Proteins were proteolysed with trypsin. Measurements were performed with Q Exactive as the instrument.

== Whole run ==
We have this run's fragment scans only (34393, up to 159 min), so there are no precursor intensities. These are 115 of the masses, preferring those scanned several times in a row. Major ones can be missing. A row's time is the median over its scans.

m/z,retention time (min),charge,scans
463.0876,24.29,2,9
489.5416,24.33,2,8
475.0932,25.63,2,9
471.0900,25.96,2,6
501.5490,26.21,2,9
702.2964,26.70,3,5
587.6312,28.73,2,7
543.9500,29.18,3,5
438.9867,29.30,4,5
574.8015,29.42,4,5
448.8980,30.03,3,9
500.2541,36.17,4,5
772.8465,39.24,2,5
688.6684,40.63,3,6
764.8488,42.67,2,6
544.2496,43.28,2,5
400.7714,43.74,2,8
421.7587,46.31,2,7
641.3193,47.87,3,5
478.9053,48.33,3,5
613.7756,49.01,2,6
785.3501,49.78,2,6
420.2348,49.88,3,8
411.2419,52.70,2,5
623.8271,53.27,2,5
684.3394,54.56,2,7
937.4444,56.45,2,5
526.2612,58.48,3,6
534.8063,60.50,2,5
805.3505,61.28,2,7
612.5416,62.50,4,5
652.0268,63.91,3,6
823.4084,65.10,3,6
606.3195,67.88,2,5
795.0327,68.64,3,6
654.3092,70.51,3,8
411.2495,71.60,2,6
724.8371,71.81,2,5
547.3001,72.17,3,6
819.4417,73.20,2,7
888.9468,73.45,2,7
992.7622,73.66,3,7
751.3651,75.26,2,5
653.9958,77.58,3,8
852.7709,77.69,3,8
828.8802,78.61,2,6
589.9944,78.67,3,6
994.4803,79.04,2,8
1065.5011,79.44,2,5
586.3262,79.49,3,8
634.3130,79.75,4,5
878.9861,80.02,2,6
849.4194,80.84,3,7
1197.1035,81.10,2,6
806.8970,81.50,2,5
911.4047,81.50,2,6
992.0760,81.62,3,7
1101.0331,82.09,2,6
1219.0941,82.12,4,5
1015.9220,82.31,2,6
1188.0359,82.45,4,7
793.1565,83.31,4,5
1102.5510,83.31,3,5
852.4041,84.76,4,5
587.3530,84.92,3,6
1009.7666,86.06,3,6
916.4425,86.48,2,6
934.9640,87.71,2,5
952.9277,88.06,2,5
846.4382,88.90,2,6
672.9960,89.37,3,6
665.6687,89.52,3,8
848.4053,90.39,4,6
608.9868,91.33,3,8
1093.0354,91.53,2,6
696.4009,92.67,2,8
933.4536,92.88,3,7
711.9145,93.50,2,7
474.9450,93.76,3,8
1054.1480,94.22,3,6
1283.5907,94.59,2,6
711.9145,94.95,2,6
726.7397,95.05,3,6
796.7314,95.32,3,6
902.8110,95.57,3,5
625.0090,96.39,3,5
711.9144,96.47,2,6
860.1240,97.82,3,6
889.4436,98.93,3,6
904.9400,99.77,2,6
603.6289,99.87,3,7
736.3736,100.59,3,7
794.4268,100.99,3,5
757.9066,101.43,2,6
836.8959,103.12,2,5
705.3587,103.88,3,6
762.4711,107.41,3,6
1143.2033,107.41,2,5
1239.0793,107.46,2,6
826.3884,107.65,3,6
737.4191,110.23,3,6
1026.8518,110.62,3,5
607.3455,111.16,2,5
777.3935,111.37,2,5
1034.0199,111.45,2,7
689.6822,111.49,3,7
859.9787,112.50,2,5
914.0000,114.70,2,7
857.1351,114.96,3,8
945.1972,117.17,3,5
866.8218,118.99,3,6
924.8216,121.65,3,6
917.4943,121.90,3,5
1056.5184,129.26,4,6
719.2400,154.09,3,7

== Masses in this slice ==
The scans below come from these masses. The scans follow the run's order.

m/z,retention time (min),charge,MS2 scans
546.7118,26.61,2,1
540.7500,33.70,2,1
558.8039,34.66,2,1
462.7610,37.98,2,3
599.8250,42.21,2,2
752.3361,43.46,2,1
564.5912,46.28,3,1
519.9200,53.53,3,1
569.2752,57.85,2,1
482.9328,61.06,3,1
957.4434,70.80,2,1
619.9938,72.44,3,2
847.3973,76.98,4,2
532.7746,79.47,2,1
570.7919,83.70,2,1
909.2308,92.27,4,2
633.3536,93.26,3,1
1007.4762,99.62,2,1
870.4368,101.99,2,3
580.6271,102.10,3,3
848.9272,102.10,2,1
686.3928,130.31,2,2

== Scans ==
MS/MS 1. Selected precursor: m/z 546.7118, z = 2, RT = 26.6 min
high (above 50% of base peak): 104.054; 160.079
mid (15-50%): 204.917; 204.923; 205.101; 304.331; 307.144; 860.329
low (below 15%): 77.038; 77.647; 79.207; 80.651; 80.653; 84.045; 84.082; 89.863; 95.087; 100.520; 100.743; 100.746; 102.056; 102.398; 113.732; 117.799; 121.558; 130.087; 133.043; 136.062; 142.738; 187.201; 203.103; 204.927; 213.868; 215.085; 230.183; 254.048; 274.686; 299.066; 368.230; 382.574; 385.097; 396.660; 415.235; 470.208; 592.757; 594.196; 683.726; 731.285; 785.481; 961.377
Putative peptide: MTEC[Carbamidomethyl]TYC[Carbamidomethyl]K
Reliability: high
Other candidates: none
Labelled peaks:
imm E-H2O 84.045
imm K-NH3 84.082
imm E 102.056
imm M 104.054
y1-NH3 130.087
imm C(cam) 133.043
a2 205.101
b2-H2O 215.085
y2 307.144
y3 470.208
y5 731.285
y6 860.329
y7 961.377

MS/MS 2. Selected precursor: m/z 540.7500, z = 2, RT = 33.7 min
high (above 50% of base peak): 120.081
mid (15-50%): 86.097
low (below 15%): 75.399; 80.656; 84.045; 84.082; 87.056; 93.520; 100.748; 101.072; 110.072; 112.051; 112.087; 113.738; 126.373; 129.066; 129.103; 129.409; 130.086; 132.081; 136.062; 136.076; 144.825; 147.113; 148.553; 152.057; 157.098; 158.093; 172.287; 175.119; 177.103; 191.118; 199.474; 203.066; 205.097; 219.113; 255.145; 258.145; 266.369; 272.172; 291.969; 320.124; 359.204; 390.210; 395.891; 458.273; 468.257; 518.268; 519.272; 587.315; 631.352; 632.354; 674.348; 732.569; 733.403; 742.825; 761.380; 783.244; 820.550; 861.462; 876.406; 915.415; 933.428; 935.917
Putative peptide: none found

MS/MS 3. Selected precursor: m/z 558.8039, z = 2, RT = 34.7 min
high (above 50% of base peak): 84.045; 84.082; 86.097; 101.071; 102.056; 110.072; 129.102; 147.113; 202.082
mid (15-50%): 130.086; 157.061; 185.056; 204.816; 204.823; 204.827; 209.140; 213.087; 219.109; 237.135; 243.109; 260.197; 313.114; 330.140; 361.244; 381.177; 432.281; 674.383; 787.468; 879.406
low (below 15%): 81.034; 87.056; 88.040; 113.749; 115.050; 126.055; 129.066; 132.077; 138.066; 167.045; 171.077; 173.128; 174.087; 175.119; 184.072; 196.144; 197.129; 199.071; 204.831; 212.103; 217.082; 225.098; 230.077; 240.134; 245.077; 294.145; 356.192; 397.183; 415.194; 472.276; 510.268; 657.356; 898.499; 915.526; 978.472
Putative peptide: SNQLNQATLK
Reliability: high
Other candidates: none
Labelled peaks:
imm Q-NH3 84.045
imm K-NH3 84.082
imm L/I 86.097
imm N 87.056
imm Q 101.071
y1-H2O 129.102
y1-NH3 130.086
y1 147.113
a2 174.087
b2-H2O 184.072
b2-NH3 185.056
b2 202.082
y2 260.197
b3-NH3 313.114
b3 330.140
int. NQL 356.192
y3 361.244
int. NQAT 415.194
y4 432.281
y6-NH3 657.356
y6 674.383
y7 787.468
y8-NH3 898.499
y8 915.526

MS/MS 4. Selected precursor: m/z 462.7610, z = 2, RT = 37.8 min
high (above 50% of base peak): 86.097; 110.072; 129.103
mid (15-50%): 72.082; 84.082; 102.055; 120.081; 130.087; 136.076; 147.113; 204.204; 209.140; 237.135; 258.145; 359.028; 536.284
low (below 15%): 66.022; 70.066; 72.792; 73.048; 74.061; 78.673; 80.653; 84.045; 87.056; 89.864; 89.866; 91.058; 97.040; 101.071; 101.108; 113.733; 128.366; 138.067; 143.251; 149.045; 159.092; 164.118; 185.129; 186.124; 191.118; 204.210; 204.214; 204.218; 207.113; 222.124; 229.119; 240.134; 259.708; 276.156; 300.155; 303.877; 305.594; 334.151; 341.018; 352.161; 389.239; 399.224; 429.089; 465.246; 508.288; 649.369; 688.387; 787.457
Putative peptide: HVDLAIEK
Reliability: high
Other candidates: none
Labelled peaks:
imm V 72.082
imm E-H2O 84.045
imm K-NH3 84.082
imm L/I 86.097
imm K 101.108
imm E 102.055
imm H 110.072
y1-H2O 129.103
y1-NH3 130.087
y1 147.113
int. LA 185.129
a2 209.140
int. DL 229.119
b2 237.135
y2-H2O 258.145
y2 276.156
int. DLA 300.155
b3-H2O 334.151
b3 352.161
y3 389.239
int. VDLA 399.224
b4 465.246
a5 508.288
b5 536.284
b6 649.369
y6 688.387
y7 787.457

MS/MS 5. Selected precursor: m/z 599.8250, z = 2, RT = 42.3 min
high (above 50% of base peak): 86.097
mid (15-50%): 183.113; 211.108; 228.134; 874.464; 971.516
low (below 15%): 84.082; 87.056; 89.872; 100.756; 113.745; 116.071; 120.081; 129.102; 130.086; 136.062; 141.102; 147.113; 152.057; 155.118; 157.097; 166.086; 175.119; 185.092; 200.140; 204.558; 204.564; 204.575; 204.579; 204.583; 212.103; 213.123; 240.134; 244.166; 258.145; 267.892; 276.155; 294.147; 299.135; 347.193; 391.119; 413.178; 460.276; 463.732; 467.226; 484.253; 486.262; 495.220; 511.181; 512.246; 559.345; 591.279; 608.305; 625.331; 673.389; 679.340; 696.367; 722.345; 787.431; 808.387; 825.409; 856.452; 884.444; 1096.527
Putative peptide: INPSNNVLAEK
Reliability: high
Other candidates: none
Labelled peaks:
imm K-NH3 84.082
imm L/I 86.097
imm N 87.056
y1-H2O 129.102
y1-NH3 130.086
y1 147.113
int. PS-CO 157.097
int. PS 185.092
a2 200.140
b2-NH3 211.108
int. NP 212.103
b2 228.134
y2-H2O 258.145
y2 276.155
int. NPS 299.135
y3 347.193
int. NPSN 413.178
y4 460.276
y9++ 486.262
int. PSNNV 512.246
y5 559.345
int. PSNNVL 625.331
y6 673.389
b7-NH3 722.345
y7 787.431
y8-H2O 856.452
y8 874.464
y9 971.516

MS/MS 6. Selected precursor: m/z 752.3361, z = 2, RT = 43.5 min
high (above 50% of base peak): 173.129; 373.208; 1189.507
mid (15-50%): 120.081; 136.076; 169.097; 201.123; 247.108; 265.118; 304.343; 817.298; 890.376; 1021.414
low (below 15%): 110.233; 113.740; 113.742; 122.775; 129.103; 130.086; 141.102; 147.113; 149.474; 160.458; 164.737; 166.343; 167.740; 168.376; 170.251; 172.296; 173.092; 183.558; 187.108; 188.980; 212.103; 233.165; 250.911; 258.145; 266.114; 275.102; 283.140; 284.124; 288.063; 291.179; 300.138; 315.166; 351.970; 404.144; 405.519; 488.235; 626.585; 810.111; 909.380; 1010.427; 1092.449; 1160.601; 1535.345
Putative peptide: SLNPAMGTDEDPEK
Reliability: high
Other candidates: none
Labelled peaks:
y1-H2O 129.103
y1-NH3 130.086
int. PA-CO 141.102
y1 147.113
int. PA 169.097
a2 173.129
b2 201.123
int. NP 212.103
y2-H2O 258.145
int. NPA 283.140
int. PAM 300.138
b3 315.166
y3 373.208
y4 488.235
y8 890.376
y9 1021.414
y10 1092.449
y11 1189.507

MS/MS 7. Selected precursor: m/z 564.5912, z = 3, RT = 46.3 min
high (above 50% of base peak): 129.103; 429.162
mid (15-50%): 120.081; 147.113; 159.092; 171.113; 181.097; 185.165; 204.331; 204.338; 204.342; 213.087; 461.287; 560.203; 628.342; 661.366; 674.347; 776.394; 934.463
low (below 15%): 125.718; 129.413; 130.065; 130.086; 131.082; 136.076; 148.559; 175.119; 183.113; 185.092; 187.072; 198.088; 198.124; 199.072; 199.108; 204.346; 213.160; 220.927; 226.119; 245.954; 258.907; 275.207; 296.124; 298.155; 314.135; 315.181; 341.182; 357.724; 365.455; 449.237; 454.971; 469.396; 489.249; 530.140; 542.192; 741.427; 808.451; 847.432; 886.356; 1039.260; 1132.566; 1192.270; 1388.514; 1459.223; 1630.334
Putative peptide: MPDTDPTSADAEWKK
Reliability: high
Other candidates: none
Labelled peaks:
y1-H2O 129.103
y1-NH3 130.086
y1 147.113
imm W 159.092
y2 275.207
int. PDT-H2O 296.124
int. PDT 314.135
int. PDTD 429.162
y3 461.287
b5-H2O 542.192
b5 560.203
y5 661.366
y6 776.394
y7 847.432
y8 934.463
y10 1132.566

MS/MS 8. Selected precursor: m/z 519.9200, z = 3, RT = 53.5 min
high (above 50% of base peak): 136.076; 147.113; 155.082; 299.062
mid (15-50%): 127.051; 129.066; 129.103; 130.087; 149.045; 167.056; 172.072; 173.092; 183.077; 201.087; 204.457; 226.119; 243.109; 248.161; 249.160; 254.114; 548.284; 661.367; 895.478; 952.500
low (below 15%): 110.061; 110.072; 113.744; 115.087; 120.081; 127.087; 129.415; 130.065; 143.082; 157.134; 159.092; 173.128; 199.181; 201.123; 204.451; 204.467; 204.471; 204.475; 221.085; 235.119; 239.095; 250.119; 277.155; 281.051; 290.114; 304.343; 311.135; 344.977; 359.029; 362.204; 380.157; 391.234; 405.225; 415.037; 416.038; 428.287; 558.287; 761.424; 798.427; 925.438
Putative peptide: EAAGNYGPHLWNTK
Reliability: high
Other candidates: none
Labelled peaks:
imm H 110.072
int. AA-CO 115.087
int. GP-CO 127.087
int. AG 129.066
y1-H2O 129.103
y1-NH3 130.087
imm Y 136.076
int. AA 143.082
y1 147.113
int. GP 155.082
imm W 159.092
int. GN 172.072
a2 173.092
b2-H2O 183.077
b2 201.087
int. PH 235.119
int. AGN 243.109
y2 248.161
b3-H2O 254.114
b4-H2O 311.135
y3 362.204
int. GPHL 405.225
y4 548.284
y9++ 558.287
y5 661.367
y6 798.427
y7 895.478
y8 952.500

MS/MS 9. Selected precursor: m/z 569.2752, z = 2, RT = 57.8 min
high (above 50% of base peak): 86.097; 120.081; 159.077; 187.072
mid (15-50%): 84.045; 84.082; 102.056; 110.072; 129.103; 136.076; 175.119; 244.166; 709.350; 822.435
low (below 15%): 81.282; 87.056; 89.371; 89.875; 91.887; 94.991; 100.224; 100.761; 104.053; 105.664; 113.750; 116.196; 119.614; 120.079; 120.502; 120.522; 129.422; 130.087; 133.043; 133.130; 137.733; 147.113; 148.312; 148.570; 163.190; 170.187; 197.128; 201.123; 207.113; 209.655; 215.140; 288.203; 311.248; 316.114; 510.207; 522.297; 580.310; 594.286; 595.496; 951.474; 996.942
Putative peptide: DAELEYELR
Reliability: high
Other candidates: none
Labelled peaks:
imm E-H2O 84.045
imm L/I 86.097
imm E 102.056
imm Y 136.076
a2 159.077
y1 175.119
b2 187.072
y2 288.203
b3 316.114
y4 580.310
y5 709.350
y6 822.435
y7 951.474

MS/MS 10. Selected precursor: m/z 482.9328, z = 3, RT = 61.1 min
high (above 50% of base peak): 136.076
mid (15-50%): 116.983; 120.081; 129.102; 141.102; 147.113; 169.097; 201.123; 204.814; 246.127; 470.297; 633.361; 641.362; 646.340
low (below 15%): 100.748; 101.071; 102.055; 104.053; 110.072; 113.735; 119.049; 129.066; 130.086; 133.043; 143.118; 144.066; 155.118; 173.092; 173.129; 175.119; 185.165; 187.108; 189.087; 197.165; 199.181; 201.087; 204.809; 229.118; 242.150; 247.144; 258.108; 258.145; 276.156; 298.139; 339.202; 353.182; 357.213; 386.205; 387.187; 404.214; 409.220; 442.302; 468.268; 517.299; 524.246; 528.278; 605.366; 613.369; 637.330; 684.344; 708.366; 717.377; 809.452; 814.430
Putative peptide: KLDLYPAELQEK
Reliability: high
Other candidates: none
Labelled peaks:
imm Q 101.071
imm E 102.055
y1-H2O 129.102
y1-NH3 130.086
imm Y 136.076
y1 147.113
y2-H2O 258.145
y2 276.156
int. PAE 298.139
b3-H2O 339.202
b3 357.213
y3-H2O 386.205
y3-NH3 387.187
y3 404.214
a4 442.302
b4 470.297
y4 517.299
a5 605.366
b5 633.361
y5 646.340
y6 717.377
y7 814.430

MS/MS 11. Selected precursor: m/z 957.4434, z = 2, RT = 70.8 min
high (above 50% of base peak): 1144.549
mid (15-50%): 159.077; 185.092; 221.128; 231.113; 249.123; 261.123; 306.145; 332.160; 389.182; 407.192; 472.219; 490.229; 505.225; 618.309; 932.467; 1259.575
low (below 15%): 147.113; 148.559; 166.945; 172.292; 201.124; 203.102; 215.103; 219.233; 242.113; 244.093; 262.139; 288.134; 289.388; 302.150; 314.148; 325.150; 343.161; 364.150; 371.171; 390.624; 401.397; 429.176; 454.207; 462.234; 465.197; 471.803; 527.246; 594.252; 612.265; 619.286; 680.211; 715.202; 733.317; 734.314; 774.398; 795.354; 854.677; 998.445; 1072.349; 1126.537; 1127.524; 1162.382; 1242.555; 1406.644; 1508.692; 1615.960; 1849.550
Putative peptide: SAFTTFDPDGTGVINEDK
Reliability: high
Other candidates: none
Labelled peaks:
y1 147.113
b2 159.077
int. TT-H2O 185.092
int. TT 203.102
int. FT-CO 221.128
int. FT-H2O 231.113
int. NE 244.093
int. FT 249.123
y2 262.139
b3-H2O 288.134
b3 306.145
int. TFD 364.150
b4-H2O 389.182
b4 407.192
int. TTFD 465.197
b5-H2O 490.229
y4 505.225
int. PDGTGV 527.246
y5 618.309
y7 774.398
y9 932.467
y11-H2O 1126.537
y11-NH3 1127.524
y11 1144.549
y12-NH3 1242.555
y12 1259.575
y13 1406.644

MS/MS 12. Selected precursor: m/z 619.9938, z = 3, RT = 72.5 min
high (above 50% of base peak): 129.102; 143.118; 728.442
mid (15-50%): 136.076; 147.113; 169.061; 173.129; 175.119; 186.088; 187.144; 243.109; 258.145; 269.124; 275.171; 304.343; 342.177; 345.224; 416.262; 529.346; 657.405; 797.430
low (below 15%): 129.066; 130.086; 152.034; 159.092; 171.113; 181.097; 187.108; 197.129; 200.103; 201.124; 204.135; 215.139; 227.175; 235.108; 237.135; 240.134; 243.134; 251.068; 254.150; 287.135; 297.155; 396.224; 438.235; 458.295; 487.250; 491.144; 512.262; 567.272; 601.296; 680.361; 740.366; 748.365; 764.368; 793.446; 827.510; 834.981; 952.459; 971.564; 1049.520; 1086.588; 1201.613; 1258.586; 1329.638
Putative peptide: GQTISAVDDGSVAQIAGLR
Reliability: high
Other candidates: none
Labelled peaks:
b2-NH3 169.061
y1 175.119
b2 186.088
int. SAV-H2O 240.134
int. SAV 258.145
b3-H2O 269.124
b3 287.135
y3 345.224
y4 416.262
b5 487.250
y5 529.346
y6 657.405
y7 728.442
y8 827.510
y10 971.564
y11 1086.588
y12 1201.613
b14 1329.638

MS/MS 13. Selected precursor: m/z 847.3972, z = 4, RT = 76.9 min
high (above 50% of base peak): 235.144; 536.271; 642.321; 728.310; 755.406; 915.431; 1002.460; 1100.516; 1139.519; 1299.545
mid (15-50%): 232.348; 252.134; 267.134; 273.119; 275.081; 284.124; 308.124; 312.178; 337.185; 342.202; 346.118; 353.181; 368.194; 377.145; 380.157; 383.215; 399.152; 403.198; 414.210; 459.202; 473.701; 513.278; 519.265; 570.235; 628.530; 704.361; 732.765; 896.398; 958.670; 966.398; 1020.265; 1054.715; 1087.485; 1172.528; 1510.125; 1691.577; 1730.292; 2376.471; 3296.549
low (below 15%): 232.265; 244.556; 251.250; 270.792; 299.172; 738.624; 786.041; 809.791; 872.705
Putative peptide: GNNKVELC[Carbamidomethyl]NAINSALFNDLC[Carbamidomethyl]HSSSEQTAHR
Reliability: fairly high
Other candidates: none
Labelled peaks:
int. NSA 273.119
int. NAI 299.172
y2 312.178
int. VEL 342.202
int. C[Carbamidomethyl]NA 346.118
int. FND 377.145
y3 383.215
b4 414.210
int. LC[Carbamidomethyl]NA 459.202
b5 513.278
b6 642.321
b7 755.406
b8 915.431
y9 1002.460
y19++ 1087.485
b10 1100.516
y10 1139.519
y11 1299.545

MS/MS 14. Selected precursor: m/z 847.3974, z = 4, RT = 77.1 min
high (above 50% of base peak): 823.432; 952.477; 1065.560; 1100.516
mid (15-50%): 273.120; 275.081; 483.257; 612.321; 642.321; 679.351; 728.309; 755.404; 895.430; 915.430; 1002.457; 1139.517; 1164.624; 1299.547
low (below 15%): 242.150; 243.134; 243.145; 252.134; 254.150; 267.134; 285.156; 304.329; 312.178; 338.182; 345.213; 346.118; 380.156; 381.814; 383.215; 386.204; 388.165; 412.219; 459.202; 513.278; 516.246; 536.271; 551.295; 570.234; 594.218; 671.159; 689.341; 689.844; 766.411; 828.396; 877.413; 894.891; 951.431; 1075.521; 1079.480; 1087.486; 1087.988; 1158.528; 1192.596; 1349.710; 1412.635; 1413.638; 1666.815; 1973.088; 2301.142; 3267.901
Same precursor as scan 13 and at about the same time. Shared peaks include scan 13's b8, b10, y2, y3, y9, y10, y11 and y19++.
Putative peptide: GNNKVELC[Carbamidomethyl]NAINSALFNDLC[Carbamidomethyl]HSSSEQTAHR
Reliability: high
Other candidates: none
Labelled peaks:
int. NSA 273.120
y2 312.178
int. C[Carbamidomethyl]NA 346.118
y3 383.215
int. AINS 386.204
int. LC[Carbamidomethyl]N 388.165
int. LC[Carbamidomethyl]NA 459.202
b5 513.278
y5 612.321
b6 642.321
b7 755.404
y7 828.396
y15++ 894.891
b8 915.430
y16++ 951.431
y9 1002.457
y19++ 1087.486
y19++ isotope 1087.988
b10 1100.516
y10 1139.517
y11 1299.547
y12 1412.635
y12 isotope 1413.638

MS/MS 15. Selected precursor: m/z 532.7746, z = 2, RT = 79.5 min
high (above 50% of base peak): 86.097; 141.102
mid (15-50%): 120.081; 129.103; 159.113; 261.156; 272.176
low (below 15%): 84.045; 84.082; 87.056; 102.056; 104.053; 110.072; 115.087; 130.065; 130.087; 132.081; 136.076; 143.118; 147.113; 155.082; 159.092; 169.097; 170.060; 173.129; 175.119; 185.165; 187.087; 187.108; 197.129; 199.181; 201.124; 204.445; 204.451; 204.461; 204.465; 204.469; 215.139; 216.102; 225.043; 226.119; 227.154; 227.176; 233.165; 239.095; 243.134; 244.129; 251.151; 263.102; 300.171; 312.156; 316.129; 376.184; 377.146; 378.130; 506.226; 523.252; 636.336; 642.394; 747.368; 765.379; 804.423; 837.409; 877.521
Putative peptide: LWEIFDNK
Reliability: high
Other candidates: none
Labelled peaks:
imm E-H2O 84.045
imm K-NH3 84.082
imm L/I 86.097
imm N 87.056
imm E 102.056
imm F 120.081
y1-H2O 129.103
y1-NH3 130.087
y1 147.113
imm W 159.092
int. EI-CO 215.139
int. EI 243.134
y2-NH3 244.129
y2 261.156
int. FD 263.102
a2 272.176
b2 300.171
int. WE 316.129
y3 376.184
int. FDN 377.146
y4-NH3 506.226
y4 523.252
y5 636.336
y6-H2O 747.368
y6 765.379

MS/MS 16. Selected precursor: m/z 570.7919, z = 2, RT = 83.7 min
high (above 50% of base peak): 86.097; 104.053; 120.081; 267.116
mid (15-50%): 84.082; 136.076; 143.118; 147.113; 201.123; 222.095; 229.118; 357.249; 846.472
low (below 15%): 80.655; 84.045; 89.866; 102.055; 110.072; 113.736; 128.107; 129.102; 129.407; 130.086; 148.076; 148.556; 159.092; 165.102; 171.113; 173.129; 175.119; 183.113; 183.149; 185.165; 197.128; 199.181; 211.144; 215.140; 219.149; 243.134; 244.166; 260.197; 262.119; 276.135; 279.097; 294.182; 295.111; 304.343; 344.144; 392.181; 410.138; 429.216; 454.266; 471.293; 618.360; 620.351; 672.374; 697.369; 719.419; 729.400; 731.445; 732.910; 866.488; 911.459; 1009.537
Putative peptide: MYDLFNPLK
Reliability: high
Other candidates: none
Labelled peaks:
imm K-NH3 84.082
imm L/I 86.097
imm M 104.053
imm F 120.081
y1-H2O 129.102
y1-NH3 130.086
imm Y 136.076
y1 147.113
int. PL-CO 183.149
int. DL-CO 201.123
int. PL 211.144
int. DL 229.118
y2 260.197
int. FN 262.119
a2 267.116
int. YD 279.097
b2 295.111
y3 357.249
int. YDL 392.181
b3 410.138
y4-NH3 454.266
y4 471.293
y5 618.360
y6 731.445
y7 846.472
y8 1009.537

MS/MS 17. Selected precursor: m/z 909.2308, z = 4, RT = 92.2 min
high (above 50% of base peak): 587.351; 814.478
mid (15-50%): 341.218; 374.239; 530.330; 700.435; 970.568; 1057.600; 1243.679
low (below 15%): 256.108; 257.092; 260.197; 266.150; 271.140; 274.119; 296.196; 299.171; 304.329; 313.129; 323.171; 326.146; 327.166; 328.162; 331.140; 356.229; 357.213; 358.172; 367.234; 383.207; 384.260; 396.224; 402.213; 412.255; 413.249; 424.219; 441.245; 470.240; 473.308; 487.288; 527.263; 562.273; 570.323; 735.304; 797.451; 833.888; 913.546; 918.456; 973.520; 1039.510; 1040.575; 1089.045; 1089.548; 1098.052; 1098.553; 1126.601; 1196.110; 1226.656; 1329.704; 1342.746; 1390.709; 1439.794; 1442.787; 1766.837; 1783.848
Putative peptide: LNIAPNNVHGWIIGEHGDASVPVWSGVNIGGVNLK
Reliability: high
Other candidates: none
Labelled peaks:
int. WS-H2O 256.108
y2 260.197
int. GVN 271.140
int. WS 274.119
int. VPV 296.196
int. NIA 299.171
int. WSG-H2O 313.129
int. PNN 326.146
int. NNV 328.162
int. WSG 331.140
b3 341.218
y3-H2O 356.229
y3-NH3 357.213
int. SGVN 358.172
y3 374.239
int. PVW 383.207
a4 384.260
int. NIAP 396.224
b4 412.255
int. PVWS 470.240
y4 473.308
int. PVWSG 527.263
y5 530.330
int. PNNVH 562.273
y6-NH3 570.323
y6 587.351
y7 700.435
y8-NH3 797.451
y8 814.478
y9 913.546
y10 970.568
b9 973.520
b20-H2O++ 1039.510
y11-NH3 1040.575
y11 1057.600
b21-H2O++ 1089.045
b21-NH3++ 1089.548
b21++ 1098.052
b21++ isotope 1098.553
b23++ 1196.110
y12-NH3 1226.656
y12 1243.679
b12 1329.704
y13 1342.746
y27-H2O++ 1390.709
y14 1439.794
b13 1442.787

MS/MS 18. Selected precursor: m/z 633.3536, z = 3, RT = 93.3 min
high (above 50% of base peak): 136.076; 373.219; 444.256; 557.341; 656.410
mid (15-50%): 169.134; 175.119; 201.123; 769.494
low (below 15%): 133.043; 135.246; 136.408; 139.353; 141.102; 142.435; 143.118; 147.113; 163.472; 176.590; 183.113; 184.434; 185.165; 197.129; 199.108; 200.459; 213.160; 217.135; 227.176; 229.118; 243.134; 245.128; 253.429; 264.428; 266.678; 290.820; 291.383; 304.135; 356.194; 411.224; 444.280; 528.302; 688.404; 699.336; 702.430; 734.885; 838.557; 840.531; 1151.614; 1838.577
Putative peptide: IDVSLLEC[Carbamidomethyl]QALVLAPTR
Reliability: high
Other candidates: none
Labelled peaks:
imm C(cam) 133.043
y1 175.119
int. LV-CO 185.165
int. PT 199.108
a2 201.123
int. LV 213.160
int. LL 227.176
b2 229.118
int. LE 243.134
y3-NH3 356.194
y3 373.219
y4 444.256
b5 528.302
y5 557.341
y6 656.410
y7 769.494
y8 840.531

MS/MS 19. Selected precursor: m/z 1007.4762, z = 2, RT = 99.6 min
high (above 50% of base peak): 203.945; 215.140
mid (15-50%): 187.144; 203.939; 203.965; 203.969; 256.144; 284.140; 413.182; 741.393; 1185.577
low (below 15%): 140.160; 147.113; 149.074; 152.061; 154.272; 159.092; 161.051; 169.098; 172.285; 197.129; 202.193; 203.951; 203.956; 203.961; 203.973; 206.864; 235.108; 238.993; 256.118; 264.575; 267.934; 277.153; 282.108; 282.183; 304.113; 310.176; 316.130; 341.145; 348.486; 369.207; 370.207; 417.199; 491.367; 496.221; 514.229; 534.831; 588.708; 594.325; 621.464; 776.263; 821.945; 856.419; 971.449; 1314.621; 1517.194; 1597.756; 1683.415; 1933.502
Putative peptide: LTSDPWETLDDFGNLYK
Reliability: high
Other candidates: none
Labelled peaks:
y1 147.113
imm W 159.092
a2 187.144
b2-H2O 197.129
b2 215.140
int. TSD 304.113
y2 310.176
int. PWE 413.182
b4 417.199
int. PWET 514.229
y5 594.325
y6 741.393
y7 856.419
y8 971.449
y10 1185.577
y11 1314.621
y13 1597.756

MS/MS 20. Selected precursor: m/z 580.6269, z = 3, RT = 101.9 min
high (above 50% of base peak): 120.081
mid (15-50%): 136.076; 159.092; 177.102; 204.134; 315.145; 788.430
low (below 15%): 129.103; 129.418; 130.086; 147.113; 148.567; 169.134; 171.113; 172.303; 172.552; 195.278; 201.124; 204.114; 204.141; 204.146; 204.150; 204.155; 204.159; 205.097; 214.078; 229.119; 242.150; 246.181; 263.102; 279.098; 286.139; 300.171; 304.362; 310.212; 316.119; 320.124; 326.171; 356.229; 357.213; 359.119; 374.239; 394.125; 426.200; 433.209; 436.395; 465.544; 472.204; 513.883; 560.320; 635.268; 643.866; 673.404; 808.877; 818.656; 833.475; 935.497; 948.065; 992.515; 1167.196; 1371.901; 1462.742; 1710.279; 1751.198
Putative peptide: YDDIGALGFDLWQVK
Reliability: high
Other candidates: none
Labelled peaks:
imm F 120.081
y1-H2O 129.103
y1-NH3 130.086
imm Y 136.076
y1 147.113
imm W 159.092
int. IG 171.113
int. GF-CO 177.102
int. DI-CO 201.124
int. GF 205.097
int. DI 229.119
int. IGA 242.150
y2 246.181
int. FD 263.102
b2 279.098
int. DIG 286.139
int. LW 300.171
int. WQ 315.145
int. GFD 320.124
y3-H2O 356.229
y3-NH3 357.213
y3 374.239
b3 394.125
int. LGFD 433.209
y4 560.320
b6 635.268
y5 673.404
y6 788.430
y7 935.497
y8 992.515

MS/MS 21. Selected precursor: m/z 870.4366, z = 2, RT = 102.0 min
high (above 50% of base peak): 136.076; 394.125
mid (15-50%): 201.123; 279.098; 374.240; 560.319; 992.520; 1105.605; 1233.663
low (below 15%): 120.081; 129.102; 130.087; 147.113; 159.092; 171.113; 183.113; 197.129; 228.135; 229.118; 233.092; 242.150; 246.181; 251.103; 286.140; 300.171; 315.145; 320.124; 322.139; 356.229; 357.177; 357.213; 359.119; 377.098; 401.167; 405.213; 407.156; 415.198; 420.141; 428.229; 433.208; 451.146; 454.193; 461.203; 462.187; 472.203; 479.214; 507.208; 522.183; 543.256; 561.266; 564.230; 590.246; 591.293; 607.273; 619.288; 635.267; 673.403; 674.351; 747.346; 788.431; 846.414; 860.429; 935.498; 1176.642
Same neutral mass as scan 20, at another charge and at about the same time. The peaks in common include that scan's y1, y2, y3, y4, y5, y6, y7 and y8.
Putative peptide: YDDIGALGFDLWQVK
Reliability: high
Other candidates: none
Labelled peaks:
imm F 120.081
y1-H2O 129.102
y1-NH3 130.087
imm Y 136.076
y1 147.113
imm W 159.092
int. IG 171.113
int. DI-CO 201.123
int. QV 228.135
int. DI 229.118
int. IGA 242.150
y2 246.181
a2 251.103
b2 279.098
int. DIG 286.140
int. LW 300.171
int. WQ 315.145
int. GFD 320.124
y3-H2O 356.229
int. DIGA 357.177
y3-NH3 357.213
y3 374.240
b3 394.125
int. DDIG 401.167
int. DLW 415.198
int. LWQ 428.229
int. LGFD 433.208
a4 479.214
b4 507.208
int. DLWQ 543.256
y4 560.319
b5 564.230
a6 607.273
b6 635.267
y5 673.403
y6 788.431
y7 935.498
y8 992.520
y9 1105.605
y10 1176.642
y11 1233.663

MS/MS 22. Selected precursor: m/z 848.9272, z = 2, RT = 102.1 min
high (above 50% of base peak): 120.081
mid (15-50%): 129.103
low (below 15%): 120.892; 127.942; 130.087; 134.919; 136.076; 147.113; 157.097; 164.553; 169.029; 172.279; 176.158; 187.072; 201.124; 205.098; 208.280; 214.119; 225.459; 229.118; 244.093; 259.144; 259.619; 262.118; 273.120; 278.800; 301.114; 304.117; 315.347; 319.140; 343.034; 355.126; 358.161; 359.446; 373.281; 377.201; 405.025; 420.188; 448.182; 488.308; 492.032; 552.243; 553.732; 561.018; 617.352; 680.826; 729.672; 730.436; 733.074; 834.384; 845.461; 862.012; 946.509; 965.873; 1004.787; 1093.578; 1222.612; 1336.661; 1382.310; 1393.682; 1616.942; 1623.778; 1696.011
Putative peptide: GVFGGGEFTDLEDLIK
Reliability: high
Other candidates: none
Labelled peaks:
imm F 120.081
a2 129.103
y1-NH3 130.087
y1 147.113
b2 157.097
int. GE 187.072
int. DL-CO 201.124
int. FG 205.098
int. DL 229.118
int. GGE 244.093
int. FGG 262.118
int. GGGE 301.114
int. FGGG 319.140
int. DLE 358.161
y3 373.281
y4 488.308
y5 617.352
y6 730.436
b9-H2O 834.384
y7 845.461
y8 946.509
y9 1093.578
y10 1222.612
y12 1336.661
y13 1393.682

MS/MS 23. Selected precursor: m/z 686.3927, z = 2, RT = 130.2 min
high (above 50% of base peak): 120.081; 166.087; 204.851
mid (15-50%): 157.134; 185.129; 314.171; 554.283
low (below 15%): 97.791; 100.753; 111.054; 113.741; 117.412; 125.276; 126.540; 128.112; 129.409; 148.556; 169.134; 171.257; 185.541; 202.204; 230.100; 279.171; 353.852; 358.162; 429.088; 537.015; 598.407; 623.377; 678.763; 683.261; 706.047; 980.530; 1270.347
Putative peptide: LAELPVLEDLLF
Reliability: high
Other candidates: none
Labelled peaks:
imm F 120.081
a2 157.134
y1 166.087
b2 185.129
y2 279.171
b3 314.171
int. LED 358.162
int. PVLED 554.283
b6 623.377
b9 980.530

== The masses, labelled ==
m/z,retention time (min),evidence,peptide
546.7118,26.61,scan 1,MTEC[Carbamidomethyl]TYC[Carbamidomethyl]K
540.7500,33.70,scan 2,unassigned
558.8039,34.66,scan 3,SNQLNQATLK
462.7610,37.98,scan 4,HVDLAIEK
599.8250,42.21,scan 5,INPSNNVLAEK
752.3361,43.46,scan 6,SLNPAMGTDEDPEK
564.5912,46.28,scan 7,MPDTDPTSADAEWKK
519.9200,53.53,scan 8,EAAGNYGPHLWNTK
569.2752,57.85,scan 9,DAELEYELR
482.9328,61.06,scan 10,KLDLYPAELQEK
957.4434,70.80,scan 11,SAFTTFDPDGTGVINEDK
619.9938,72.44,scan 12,GQTISAVDDGSVAQIAGLR
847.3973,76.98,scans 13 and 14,GNNKVELC[Carbamidomethyl]NAINSALFNDLC[Carbamidomethyl]HSSSEQTAHR
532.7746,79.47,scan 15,LWEIFDNK
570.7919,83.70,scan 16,MYDLFNPLK
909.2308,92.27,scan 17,LNIAPNNVHGWIIGEHGDASVPVWSGVNIGGVNLK
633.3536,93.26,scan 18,IDVSLLEC[Carbamidomethyl]QALVLAPTR
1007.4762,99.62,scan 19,LTSDPWETLDDFGNLYK
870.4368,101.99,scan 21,YDDIGALGFDLWQVK
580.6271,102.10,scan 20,YDDIGALGFDLWQVK
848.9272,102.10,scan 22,GVFGGGEFTDLEDLIK
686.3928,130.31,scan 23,LAELPVLEDLLF